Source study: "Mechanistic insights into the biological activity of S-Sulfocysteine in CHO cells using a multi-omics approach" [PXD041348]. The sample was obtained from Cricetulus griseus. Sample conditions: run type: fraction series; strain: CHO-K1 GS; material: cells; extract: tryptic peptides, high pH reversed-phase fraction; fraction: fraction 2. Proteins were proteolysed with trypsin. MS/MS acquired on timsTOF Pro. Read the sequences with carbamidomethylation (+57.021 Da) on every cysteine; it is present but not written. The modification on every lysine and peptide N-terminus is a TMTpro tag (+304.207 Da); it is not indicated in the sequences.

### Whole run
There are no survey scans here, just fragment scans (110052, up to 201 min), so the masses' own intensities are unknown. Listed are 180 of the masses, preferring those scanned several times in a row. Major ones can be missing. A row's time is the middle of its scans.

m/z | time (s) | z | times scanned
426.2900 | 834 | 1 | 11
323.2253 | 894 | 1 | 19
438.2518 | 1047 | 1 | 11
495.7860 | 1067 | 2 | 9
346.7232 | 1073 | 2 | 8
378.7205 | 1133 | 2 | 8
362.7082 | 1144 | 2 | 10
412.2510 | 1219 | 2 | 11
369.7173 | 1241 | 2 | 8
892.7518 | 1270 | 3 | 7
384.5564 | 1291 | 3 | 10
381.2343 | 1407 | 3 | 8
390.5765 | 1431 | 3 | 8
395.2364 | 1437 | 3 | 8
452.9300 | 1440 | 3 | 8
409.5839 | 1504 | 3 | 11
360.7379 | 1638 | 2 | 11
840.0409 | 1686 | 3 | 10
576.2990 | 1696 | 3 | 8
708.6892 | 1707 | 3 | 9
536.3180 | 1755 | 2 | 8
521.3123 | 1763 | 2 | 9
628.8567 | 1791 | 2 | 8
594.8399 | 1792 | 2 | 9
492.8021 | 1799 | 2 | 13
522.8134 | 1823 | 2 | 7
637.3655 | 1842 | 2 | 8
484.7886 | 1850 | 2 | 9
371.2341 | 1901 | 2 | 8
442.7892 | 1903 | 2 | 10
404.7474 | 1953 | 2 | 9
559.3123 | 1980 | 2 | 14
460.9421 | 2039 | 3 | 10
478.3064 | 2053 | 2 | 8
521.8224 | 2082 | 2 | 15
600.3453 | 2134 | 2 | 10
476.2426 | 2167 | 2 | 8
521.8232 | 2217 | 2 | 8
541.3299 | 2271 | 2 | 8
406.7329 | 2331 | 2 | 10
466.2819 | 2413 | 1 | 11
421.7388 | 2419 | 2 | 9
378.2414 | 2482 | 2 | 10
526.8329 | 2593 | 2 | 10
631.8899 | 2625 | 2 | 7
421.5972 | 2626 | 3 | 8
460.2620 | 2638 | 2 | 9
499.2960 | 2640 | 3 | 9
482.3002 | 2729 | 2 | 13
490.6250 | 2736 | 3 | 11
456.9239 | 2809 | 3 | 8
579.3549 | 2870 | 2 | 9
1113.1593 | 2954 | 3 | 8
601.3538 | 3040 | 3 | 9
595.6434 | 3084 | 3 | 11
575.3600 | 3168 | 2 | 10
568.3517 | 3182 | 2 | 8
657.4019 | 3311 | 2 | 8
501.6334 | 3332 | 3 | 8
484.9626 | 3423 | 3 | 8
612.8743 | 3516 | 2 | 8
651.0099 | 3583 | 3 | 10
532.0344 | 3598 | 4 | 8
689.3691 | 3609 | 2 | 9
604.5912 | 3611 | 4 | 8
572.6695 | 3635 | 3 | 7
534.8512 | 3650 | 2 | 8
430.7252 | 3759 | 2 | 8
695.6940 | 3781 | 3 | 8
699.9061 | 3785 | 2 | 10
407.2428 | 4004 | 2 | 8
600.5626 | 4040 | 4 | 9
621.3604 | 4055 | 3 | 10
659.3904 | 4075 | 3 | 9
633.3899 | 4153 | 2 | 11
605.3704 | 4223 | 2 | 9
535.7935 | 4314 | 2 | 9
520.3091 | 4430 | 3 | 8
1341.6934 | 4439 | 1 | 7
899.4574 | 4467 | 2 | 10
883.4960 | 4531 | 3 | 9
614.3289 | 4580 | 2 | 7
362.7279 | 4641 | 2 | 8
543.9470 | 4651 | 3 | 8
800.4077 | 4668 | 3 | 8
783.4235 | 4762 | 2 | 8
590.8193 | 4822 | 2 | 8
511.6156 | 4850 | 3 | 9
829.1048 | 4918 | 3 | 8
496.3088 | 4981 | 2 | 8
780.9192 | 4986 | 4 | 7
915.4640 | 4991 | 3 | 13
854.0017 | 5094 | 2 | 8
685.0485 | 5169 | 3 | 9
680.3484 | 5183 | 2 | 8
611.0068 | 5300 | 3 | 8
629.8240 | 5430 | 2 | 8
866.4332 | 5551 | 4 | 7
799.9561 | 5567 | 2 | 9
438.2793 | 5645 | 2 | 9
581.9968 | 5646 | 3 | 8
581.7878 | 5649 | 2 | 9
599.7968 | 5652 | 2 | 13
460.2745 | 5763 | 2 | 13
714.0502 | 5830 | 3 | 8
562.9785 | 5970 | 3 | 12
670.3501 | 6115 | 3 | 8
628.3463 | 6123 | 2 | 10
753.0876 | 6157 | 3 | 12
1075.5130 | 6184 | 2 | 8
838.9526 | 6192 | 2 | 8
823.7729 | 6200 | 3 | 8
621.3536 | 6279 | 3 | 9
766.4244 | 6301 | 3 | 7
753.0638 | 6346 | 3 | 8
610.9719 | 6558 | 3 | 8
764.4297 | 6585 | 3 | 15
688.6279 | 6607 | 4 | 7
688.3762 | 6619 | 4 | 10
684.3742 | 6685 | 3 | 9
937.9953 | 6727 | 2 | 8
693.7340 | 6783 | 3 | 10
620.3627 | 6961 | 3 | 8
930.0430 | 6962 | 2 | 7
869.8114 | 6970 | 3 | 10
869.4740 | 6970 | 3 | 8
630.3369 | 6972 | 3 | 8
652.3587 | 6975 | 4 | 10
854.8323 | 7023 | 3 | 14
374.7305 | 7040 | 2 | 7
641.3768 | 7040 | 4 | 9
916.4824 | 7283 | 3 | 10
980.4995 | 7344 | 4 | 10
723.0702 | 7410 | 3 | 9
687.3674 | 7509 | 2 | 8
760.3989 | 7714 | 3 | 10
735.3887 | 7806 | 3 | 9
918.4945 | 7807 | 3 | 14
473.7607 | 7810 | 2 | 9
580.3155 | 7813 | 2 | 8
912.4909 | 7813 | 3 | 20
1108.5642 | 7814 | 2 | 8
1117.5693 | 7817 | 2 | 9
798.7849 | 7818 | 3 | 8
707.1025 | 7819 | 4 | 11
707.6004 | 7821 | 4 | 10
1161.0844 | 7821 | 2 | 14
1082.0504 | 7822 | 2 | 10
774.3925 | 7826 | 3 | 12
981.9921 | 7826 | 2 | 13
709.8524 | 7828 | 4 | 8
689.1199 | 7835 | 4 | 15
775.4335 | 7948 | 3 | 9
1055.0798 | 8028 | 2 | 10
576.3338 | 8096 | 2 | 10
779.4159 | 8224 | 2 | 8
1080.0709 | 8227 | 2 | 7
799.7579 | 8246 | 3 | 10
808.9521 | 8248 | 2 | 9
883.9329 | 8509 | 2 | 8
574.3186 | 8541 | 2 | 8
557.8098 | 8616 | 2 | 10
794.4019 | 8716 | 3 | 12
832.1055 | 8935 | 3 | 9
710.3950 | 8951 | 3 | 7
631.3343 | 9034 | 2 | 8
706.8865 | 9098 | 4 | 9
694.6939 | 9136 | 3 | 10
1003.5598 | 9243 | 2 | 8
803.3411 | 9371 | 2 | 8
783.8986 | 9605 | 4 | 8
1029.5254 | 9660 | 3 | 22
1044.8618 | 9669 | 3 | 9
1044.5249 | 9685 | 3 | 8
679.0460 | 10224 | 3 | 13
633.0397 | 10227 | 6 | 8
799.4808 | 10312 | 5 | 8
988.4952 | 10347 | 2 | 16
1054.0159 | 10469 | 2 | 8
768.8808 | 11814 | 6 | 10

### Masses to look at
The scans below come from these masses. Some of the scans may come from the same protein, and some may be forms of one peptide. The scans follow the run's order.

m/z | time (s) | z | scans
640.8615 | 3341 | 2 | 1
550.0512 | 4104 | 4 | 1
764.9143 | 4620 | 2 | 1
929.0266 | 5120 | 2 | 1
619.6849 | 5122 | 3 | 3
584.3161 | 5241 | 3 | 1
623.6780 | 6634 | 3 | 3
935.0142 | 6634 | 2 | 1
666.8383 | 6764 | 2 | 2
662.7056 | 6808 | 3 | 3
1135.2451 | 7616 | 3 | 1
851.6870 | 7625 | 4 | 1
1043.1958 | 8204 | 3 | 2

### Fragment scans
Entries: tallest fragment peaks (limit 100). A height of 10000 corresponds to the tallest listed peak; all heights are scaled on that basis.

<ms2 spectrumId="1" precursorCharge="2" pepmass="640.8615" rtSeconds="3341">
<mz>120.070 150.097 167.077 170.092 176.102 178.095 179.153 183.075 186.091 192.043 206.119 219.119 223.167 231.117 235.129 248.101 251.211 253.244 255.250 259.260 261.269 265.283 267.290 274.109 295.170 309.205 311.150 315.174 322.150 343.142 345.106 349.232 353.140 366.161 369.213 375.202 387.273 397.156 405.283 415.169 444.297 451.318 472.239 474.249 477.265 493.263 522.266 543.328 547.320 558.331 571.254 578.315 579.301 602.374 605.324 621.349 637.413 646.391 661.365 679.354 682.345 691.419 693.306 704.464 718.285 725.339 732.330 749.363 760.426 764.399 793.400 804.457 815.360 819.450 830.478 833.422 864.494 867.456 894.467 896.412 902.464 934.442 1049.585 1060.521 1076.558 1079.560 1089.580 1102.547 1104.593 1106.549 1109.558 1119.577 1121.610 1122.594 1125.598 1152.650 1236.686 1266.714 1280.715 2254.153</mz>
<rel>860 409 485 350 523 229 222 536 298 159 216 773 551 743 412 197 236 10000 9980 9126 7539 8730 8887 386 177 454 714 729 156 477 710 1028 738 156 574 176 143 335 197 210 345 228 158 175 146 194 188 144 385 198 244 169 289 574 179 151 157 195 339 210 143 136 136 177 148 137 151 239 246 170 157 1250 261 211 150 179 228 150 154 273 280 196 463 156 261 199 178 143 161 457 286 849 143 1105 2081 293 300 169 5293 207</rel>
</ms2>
Likeliest peptide: GDTTNTVLR [35%]; alternatively none of these [65%]
Annotated peaks:
  387.273 y3
  477.265 b2
  578.315 b3
  602.374 y5
  679.354 b4
  793.400 b5
  804.457 y7
  902.464 y8-NH3
  1089.580 b8-NH3
  1280.715 parent

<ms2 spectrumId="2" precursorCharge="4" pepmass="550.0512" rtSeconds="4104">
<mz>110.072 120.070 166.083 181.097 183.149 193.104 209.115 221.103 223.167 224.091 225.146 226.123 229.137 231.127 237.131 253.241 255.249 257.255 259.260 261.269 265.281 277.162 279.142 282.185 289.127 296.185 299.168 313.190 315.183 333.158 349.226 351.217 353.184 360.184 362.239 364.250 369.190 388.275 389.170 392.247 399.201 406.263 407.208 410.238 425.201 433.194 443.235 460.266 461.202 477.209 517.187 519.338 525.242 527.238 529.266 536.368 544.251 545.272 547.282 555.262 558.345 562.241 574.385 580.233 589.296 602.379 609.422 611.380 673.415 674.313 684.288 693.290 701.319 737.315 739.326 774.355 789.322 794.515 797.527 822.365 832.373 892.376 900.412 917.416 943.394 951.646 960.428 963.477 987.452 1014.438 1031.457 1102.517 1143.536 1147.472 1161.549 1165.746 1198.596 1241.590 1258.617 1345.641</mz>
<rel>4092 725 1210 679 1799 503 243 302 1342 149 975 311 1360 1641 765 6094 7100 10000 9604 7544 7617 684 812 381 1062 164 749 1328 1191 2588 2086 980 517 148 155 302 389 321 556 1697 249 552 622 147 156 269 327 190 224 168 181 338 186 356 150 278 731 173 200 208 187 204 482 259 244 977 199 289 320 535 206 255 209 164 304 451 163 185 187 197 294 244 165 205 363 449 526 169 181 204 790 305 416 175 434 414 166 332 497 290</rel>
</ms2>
Likeliest peptide: TLKVDEETEHTMR [90%]
Annotated peaks:
  110.072 immonium H
  406.263 b1
  407.208 y3
  527.238 y4-NH3
  774.355 y6
  951.646 b3
  1014.438 y8-H2O
  1147.472 y9
  1165.746 b5

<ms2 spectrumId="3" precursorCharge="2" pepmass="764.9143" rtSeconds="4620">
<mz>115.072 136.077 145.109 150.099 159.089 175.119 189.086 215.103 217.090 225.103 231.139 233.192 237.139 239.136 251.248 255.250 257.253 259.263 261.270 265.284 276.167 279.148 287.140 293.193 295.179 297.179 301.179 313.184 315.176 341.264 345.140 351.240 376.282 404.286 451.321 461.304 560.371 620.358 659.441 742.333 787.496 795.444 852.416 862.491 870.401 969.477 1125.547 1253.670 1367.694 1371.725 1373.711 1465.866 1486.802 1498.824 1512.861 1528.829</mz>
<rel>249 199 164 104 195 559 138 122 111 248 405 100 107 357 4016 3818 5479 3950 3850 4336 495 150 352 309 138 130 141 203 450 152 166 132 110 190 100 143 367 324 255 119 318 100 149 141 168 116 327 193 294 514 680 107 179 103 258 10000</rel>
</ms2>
Likeliest peptide: VGVVQYSTDTR [90%]
Annotated peaks:
  136.077 immonium Y
  175.119 y1
  276.167 y2
  376.282 a1
  404.286 b1
  461.304 b2
  560.371 b3
  659.441 b4
  742.333 y6
  787.496 b5
  870.401 y7
  969.477 y8
  1125.547 y10
  1253.670 b9
  1528.829 parent

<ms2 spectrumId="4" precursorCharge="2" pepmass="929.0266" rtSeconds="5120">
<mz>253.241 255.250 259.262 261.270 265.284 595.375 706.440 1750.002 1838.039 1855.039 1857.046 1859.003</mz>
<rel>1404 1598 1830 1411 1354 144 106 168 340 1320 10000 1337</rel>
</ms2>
Likeliest peptide: ITVDSTTEGPTK [60%]; alternatively none of these [40%]
Annotated peaks:
  706.440 y4
  1857.046 parent

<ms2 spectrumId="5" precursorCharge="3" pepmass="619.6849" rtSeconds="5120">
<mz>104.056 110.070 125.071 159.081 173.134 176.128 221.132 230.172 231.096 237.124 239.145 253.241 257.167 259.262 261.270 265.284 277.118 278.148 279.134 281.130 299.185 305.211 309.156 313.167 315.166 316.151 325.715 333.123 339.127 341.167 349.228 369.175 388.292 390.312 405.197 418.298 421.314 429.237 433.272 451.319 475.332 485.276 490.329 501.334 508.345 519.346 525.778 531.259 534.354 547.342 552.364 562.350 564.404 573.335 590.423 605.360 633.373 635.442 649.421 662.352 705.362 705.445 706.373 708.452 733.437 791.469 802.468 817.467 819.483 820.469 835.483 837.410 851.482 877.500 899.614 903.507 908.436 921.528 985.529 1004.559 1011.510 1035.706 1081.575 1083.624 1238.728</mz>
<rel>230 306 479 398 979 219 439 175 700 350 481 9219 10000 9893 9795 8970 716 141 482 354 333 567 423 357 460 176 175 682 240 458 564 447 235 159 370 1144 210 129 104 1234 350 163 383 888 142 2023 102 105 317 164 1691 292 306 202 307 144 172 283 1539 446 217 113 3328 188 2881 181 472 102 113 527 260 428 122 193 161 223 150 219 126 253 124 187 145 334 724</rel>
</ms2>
Likeliest peptide: ITVDSTTEGPTK [99%]
Annotated peaks:
  418.298 b1
  451.319 y1
  501.334 b2-H2O
  519.346 b2
  534.354 y2-H2O
  552.364 y2
  590.423 a3
  649.421 y3
  705.445 a4
  733.437 b4
  802.468 b5-H2O
  817.467 y5-H2O
  820.469 b5
  835.483 y5
  903.507 b6-H2O
  921.528 b6
  1004.559 b7-H2O

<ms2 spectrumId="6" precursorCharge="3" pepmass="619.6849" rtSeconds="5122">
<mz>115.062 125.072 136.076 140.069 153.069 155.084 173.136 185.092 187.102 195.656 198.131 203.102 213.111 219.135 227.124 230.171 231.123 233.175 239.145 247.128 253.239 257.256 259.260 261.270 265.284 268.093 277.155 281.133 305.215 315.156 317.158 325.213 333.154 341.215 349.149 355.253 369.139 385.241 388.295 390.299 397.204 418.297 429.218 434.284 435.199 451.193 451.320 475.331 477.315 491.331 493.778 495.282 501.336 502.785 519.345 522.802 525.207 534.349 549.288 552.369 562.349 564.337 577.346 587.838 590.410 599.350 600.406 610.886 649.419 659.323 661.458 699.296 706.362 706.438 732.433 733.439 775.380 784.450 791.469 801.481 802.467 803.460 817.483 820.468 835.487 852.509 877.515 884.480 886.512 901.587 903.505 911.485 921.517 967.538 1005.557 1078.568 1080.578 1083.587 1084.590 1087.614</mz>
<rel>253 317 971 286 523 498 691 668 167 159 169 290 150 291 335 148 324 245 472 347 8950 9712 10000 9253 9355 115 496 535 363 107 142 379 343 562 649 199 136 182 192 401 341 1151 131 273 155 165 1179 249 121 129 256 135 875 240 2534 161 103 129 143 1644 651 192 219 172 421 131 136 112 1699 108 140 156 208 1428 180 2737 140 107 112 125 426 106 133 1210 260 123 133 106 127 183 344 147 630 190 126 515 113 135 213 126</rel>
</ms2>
Same precursor as scan 5 and at about the same time. The peaks in common include scan 5's b2, b4, b5, b6, y1, y2, y3 and y5.
Likeliest peptide: ITVDSTTEGPTK [99%]
Annotated peaks:
  305.215 intact tag
  325.213 y3++
  390.299 a1
  418.297 b1
  451.320 y1
  501.336 b2-H2O
  519.345 b2
  534.349 y2-H2O
  552.369 y2
  590.410 a3
  600.406 b3-H2O
  649.419 y3
  706.438 y4
  733.439 b4
  802.467 b5-H2O
  817.483 y5-H2O
  820.468 b5
  835.487 y5
  903.505 b6-H2O
  921.517 b6

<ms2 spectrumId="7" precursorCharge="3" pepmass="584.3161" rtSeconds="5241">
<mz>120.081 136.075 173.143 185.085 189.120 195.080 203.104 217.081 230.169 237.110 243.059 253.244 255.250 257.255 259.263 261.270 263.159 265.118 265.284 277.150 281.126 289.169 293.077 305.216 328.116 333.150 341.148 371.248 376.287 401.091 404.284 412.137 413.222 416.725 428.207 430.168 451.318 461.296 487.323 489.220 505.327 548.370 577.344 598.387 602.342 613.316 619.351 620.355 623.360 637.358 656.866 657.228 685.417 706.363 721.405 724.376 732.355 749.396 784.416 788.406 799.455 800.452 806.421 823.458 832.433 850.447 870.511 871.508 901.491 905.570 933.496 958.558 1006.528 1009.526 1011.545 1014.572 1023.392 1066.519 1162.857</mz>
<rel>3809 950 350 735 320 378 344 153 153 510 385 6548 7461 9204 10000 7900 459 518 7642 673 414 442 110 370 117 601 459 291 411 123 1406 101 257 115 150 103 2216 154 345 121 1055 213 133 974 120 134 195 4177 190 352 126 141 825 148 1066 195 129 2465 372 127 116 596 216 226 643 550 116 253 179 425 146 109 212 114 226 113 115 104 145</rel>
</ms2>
Likeliest peptide: VTDETTDSFK [99%]
Annotated peaks:
  120.081 immonium F
  305.216 intact tag
  376.287 a1
  404.284 b1
  451.318 y1
  487.323 b2-H2O
  505.327 b2
  598.387 y2
  602.342 b3-H2O
  620.355 b3
  685.417 y3
  721.405 a4
  749.396 b4
  800.452 y4
  832.433 b5-H2O
  850.447 b5
  901.491 y5
  1066.519 b7

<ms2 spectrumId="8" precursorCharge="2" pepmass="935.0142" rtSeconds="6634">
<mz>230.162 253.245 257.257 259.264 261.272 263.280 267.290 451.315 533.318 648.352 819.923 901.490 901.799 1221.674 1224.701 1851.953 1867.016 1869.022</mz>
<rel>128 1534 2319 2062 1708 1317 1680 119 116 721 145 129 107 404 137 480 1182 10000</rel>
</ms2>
Likeliest peptide: EVDPPSDLNFK [65%]; alternatively none of these [35%]
Annotated peaks:
  451.315 y1
  533.318 b2
  648.352 b3
  1221.674 y8
  1869.022 parent

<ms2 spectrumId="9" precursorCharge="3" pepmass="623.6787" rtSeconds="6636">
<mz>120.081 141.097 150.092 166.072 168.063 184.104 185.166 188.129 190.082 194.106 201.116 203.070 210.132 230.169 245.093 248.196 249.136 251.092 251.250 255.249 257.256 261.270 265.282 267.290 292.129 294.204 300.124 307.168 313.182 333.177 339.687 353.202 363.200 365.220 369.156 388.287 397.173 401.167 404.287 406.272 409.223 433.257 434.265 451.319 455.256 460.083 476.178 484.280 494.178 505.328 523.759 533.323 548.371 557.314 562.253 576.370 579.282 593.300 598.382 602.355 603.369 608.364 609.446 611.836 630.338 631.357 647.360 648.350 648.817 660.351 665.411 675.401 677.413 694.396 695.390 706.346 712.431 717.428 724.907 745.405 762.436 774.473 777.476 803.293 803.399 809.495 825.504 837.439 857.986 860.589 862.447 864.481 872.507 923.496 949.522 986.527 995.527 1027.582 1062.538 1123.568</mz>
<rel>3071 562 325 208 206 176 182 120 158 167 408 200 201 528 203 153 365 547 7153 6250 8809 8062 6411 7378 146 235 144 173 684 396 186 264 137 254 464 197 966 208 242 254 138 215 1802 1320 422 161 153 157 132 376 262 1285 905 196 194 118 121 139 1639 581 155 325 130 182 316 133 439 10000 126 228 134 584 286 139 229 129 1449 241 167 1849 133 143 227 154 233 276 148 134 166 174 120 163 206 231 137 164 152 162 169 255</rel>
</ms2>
Likeliest peptide: EVDPPSDLNFK [99%]
Annotated peaks:
  120.081 immonium F
  397.173 int(DPPS)
  451.319 y1
  505.328 a2
  533.323 b2
  598.382 y2
  630.338 b3-H2O
  648.350 b3
  660.351 y9-NH3++
  712.431 y3
  745.405 b4
  825.504 y4
  1027.582 y6

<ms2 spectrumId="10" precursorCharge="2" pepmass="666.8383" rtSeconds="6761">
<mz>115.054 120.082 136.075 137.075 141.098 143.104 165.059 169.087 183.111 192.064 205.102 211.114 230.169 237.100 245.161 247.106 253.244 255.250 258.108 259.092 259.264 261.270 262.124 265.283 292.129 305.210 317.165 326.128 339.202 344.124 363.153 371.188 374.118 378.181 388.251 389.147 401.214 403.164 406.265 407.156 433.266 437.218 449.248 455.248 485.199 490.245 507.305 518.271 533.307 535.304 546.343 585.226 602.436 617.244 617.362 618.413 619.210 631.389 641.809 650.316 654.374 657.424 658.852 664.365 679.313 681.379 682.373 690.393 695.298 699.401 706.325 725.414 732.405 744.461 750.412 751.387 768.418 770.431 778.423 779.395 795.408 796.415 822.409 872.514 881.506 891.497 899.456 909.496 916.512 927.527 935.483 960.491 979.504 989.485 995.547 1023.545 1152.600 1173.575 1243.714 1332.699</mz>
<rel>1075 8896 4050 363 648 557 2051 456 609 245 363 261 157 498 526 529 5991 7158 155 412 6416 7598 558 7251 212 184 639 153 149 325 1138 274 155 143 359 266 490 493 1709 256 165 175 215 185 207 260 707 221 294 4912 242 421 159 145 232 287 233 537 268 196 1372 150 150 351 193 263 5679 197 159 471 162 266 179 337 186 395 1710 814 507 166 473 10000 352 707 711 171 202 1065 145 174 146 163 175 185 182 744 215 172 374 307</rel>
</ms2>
Likeliest peptide: TEFNLNQY [95%]
Annotated peaks:
  120.082 immonium F
  136.075 immonium Y
  292.129 y2-H2O
  406.265 b1
  407.156 y3-NH3
  507.305 a2
  535.304 b2
  654.374 a3
  664.365 b3-H2O
  682.373 b3
  768.418 a4
  779.395 b4-NH3
  796.415 b4
  881.506 a5
  891.497 b5-H2O
  909.496 b5
  995.547 a6
  1023.545 b6

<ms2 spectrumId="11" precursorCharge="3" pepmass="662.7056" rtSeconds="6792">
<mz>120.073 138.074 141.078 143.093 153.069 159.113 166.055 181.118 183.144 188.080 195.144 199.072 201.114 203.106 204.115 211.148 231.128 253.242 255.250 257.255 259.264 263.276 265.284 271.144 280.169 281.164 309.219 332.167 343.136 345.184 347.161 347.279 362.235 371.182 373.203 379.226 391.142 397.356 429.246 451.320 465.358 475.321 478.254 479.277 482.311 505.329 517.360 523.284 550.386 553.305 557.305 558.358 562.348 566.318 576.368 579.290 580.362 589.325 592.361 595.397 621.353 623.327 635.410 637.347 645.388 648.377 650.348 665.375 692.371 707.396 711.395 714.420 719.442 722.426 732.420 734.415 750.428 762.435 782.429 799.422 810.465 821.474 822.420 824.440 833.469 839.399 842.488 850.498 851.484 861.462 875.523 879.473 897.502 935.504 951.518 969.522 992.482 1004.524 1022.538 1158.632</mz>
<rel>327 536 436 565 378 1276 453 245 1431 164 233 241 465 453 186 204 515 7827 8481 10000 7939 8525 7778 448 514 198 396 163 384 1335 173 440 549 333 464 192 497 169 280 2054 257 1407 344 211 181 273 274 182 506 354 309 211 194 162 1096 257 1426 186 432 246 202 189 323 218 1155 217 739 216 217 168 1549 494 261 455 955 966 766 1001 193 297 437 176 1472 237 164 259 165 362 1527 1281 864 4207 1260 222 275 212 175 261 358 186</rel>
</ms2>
Likeliest peptide: GLTSSEPISVMEK [99%]
Annotated peaks:
  362.235 b1
  451.320 y1
  475.321 b2
  558.358 b3-H2O
  562.348 y2-H2O
  576.368 b3
  580.362 y2
  645.388 b4-H2O
  711.395 y3
  732.420 b5-H2O
  750.428 b5
  810.465 y4
  851.484 a6
  861.462 b6-H2O
  879.473 b6
  897.502 y5
  1158.632 b9-H2O
Likely also present: SSLDDLSIDGQVK, 3+, precursor 662.37. Ions: b2 479.277, y2 550.386, b3 592.361, b5 822.420, y5 850.498, b6 935.504, b7 1022.538

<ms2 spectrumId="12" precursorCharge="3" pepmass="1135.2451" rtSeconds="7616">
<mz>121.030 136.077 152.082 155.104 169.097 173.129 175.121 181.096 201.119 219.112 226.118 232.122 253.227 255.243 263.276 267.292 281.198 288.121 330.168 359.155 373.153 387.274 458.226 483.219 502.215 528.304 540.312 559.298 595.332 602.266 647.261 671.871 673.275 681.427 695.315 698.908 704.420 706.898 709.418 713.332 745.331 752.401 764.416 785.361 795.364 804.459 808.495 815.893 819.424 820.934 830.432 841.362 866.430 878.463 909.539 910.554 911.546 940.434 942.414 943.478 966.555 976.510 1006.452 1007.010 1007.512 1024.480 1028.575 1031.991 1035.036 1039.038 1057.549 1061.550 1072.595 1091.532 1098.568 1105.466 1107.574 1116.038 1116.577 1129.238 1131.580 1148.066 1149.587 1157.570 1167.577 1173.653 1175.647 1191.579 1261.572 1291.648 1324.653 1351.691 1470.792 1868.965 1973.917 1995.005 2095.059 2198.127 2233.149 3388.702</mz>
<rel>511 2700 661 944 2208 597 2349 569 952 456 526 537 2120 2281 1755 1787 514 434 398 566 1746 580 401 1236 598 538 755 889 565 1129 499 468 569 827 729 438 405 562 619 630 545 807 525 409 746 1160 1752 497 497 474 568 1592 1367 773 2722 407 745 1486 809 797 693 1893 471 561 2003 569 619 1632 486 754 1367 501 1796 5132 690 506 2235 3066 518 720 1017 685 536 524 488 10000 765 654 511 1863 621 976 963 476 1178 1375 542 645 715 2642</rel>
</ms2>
Likeliest peptide: QYLVTYTPAAGGETQEVTVDGDTTNTVLR [90%]
Annotated peaks:
  136.077 immonium Y
  175.121 y1
  288.121 int(GET)
  330.168 int(EVT)
  359.155 int(ETQ)
  387.274 y3
  458.226 int(TQEV)
  483.219 int(PAAGGE)
  681.427 a3
  709.418 b3
  804.459 y7
  808.495 b4
  815.893 y15-NH3++
  866.430 y16-NH3++
  909.539 b5
  976.510 y9
  1031.991 y20++
  1072.595 b6
  1091.532 y10
  1116.038 y22++
  1129.238 parent-H2O+++
  1157.570 y23-H2O++
  1173.653 b7
  1291.648 y12
  1973.917 y19-H2O
  2095.059 b17-H2O

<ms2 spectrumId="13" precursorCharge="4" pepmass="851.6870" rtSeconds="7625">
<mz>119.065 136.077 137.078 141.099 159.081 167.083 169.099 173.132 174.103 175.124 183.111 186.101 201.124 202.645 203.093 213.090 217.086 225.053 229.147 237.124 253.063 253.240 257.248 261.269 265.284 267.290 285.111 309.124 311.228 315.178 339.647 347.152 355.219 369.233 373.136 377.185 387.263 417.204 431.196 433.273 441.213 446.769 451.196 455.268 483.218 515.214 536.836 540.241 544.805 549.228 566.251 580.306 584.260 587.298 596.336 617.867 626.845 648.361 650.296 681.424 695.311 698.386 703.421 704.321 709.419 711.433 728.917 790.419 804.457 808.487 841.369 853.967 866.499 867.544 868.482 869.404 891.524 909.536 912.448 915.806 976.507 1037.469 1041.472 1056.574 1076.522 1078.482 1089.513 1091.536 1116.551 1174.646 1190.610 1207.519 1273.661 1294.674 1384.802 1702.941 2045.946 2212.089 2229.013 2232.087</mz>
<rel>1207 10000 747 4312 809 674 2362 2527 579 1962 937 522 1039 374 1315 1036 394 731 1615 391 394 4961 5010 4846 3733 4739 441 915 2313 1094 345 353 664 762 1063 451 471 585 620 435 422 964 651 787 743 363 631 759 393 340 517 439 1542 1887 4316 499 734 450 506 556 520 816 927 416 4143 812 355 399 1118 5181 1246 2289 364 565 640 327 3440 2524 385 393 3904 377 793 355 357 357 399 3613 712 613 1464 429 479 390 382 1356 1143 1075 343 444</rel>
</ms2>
The same neutral mass as scan 12, at another charge and at about the same time. Recurring here: scan 12's b3, b4, b5, y7, y9 and y10.
Likeliest peptide: QYLVTYTPAAGGETQEVTVDGDTTNTVLR [90%]
Annotated peaks:
  136.077 immonium Y
  433.273 b1
  483.218 int(PAAGGE)
  596.336 b2
  681.424 a3
  709.419 b3
  804.457 y7
  808.487 b4
  891.524 b5-H2O
  909.536 b5
  976.507 y9
  1091.536 y10
  1190.610 y11
  2045.946 y20-NH3

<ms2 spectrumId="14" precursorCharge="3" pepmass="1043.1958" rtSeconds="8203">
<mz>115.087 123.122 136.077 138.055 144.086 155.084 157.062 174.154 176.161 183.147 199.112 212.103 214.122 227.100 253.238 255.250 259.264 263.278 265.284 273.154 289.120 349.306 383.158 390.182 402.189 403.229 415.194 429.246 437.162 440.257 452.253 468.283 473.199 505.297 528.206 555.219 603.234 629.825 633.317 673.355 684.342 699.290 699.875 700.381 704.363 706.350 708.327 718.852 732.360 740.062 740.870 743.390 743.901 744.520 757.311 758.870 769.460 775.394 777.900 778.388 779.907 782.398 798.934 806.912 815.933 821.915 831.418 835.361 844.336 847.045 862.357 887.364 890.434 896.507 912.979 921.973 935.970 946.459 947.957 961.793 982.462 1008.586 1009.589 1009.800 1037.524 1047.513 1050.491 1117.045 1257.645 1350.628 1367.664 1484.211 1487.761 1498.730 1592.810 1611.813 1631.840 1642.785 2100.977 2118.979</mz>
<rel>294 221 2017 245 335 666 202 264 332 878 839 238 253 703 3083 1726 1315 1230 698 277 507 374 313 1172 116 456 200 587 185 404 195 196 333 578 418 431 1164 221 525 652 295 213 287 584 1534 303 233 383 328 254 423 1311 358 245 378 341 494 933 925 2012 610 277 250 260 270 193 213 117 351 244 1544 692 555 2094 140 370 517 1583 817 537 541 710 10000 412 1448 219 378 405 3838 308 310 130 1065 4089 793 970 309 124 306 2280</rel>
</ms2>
Likeliest peptide: YEISVIPEYSSGPGSPLTGNAATEEVR [99%]
Annotated peaks:
  136.077 immonium Y
  212.103 int(GPG)
  403.229 y3
  452.253 int(PGSPL)
  468.283 b1
  633.317 y5
  704.363 y6
  740.870 y15-H2O++
  775.394 y7
  778.388 y16++
  821.915 y17++
  896.507 b5
  946.459 y9
  1009.589 b6
  1037.524 parent-NH3+++
  1047.513 y10
  1257.645 y12
  1498.730 y15
  1611.813 b12-H2O
  1642.785 y17
  2100.977 y21-H2O
  2118.979 y21

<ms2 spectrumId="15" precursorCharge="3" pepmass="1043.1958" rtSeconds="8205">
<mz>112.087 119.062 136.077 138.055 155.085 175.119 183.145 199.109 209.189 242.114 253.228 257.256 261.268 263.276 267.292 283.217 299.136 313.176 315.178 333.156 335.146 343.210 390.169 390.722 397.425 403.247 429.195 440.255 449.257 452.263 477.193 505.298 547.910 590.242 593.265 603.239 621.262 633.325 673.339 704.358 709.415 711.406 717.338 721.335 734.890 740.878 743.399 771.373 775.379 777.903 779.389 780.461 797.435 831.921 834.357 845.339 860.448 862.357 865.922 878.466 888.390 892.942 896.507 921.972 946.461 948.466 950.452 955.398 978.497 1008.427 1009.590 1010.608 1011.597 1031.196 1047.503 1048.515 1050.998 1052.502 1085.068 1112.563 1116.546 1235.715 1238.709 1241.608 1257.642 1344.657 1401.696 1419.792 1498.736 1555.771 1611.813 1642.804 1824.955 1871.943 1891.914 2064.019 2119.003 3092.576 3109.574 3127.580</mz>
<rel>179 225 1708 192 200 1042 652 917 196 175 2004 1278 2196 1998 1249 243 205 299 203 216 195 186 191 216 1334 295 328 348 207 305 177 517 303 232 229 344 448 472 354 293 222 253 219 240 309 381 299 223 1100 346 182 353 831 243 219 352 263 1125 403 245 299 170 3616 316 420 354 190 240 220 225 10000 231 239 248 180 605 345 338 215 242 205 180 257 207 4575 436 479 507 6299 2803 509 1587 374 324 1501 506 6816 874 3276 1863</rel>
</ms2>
The same precursor as scan 14 and at about the same time. Shared peaks include scan 14's y5, y6, y9, y10, y12, y15, y17 and y21.
Likeliest peptide: YEISVIPEYSSGPGSPLTGNAATEEVR [99%]
Annotated peaks:
  112.087 immonium R-NH3
  136.077 immonium Y
  175.119 y1
  242.114 int(SGP)
  299.136 int(SGPG)
  390.169 int(PEY)
  633.325 y5
  704.358 y6
  740.878 y15-H2O++
  797.435 b4
  896.507 b5
  946.461 y9
  1009.590 b6
  1047.503 y10
  1050.998 y21-H2O++
  1116.546 y22++
  1257.642 y12
  1401.696 y14
  1498.736 y15
  1555.771 y16
  1611.813 b12-H2O
  1642.804 y17
  2119.003 y21
  3127.580 parent

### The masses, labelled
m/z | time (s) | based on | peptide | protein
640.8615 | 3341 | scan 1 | GDTTNTVLR (only a guess) | Col12a1, if the peptide is right
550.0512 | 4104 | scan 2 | TLKVDEETEHTMR | Col12a1
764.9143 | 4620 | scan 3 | VGVVQYSTDTR | Col12a1
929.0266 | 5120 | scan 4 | ITVDSTTEGPTK (uncertain) | Col12a1, if the peptide is right
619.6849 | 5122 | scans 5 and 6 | ITVDSTTEGPTK | Col12a1
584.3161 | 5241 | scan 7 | VTDETTDSFK | Col12a1
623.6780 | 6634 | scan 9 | EVDPPSDLNFK | Col12a1
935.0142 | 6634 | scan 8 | EVDPPSDLNFK (uncertain) | Col12a1, if the peptide is right
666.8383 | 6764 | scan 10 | TEFNLNQY | Col12a1
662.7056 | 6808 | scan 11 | GLTSSEPISVMEK | Col12a1
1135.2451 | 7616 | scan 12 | QYLVTYTPAAGGETQEVTVDGDTTNTVLR | Col12a1
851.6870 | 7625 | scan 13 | QYLVTYTPAAGGETQEVTVDGDTTNTVLR | Col12a1
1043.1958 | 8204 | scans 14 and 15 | YEISVIPEYSSGPGSPLTGNAATEEVR | Col12a1

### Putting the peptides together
- Scans 2, 3, 5, 6, 7, 9, 10, 11, 12, 13, 14 and 15: 9 peptides of Collagen alpha-1(XII) chain (Col12a1, A0A8C2LE90). These scans cover residues 24-34, 57-68, 179-197, 409-421, 731-740, 788-814, 843-871 and 1001-1013 of its 3065 residues. Scans 1, 4 and 8 may belong here too.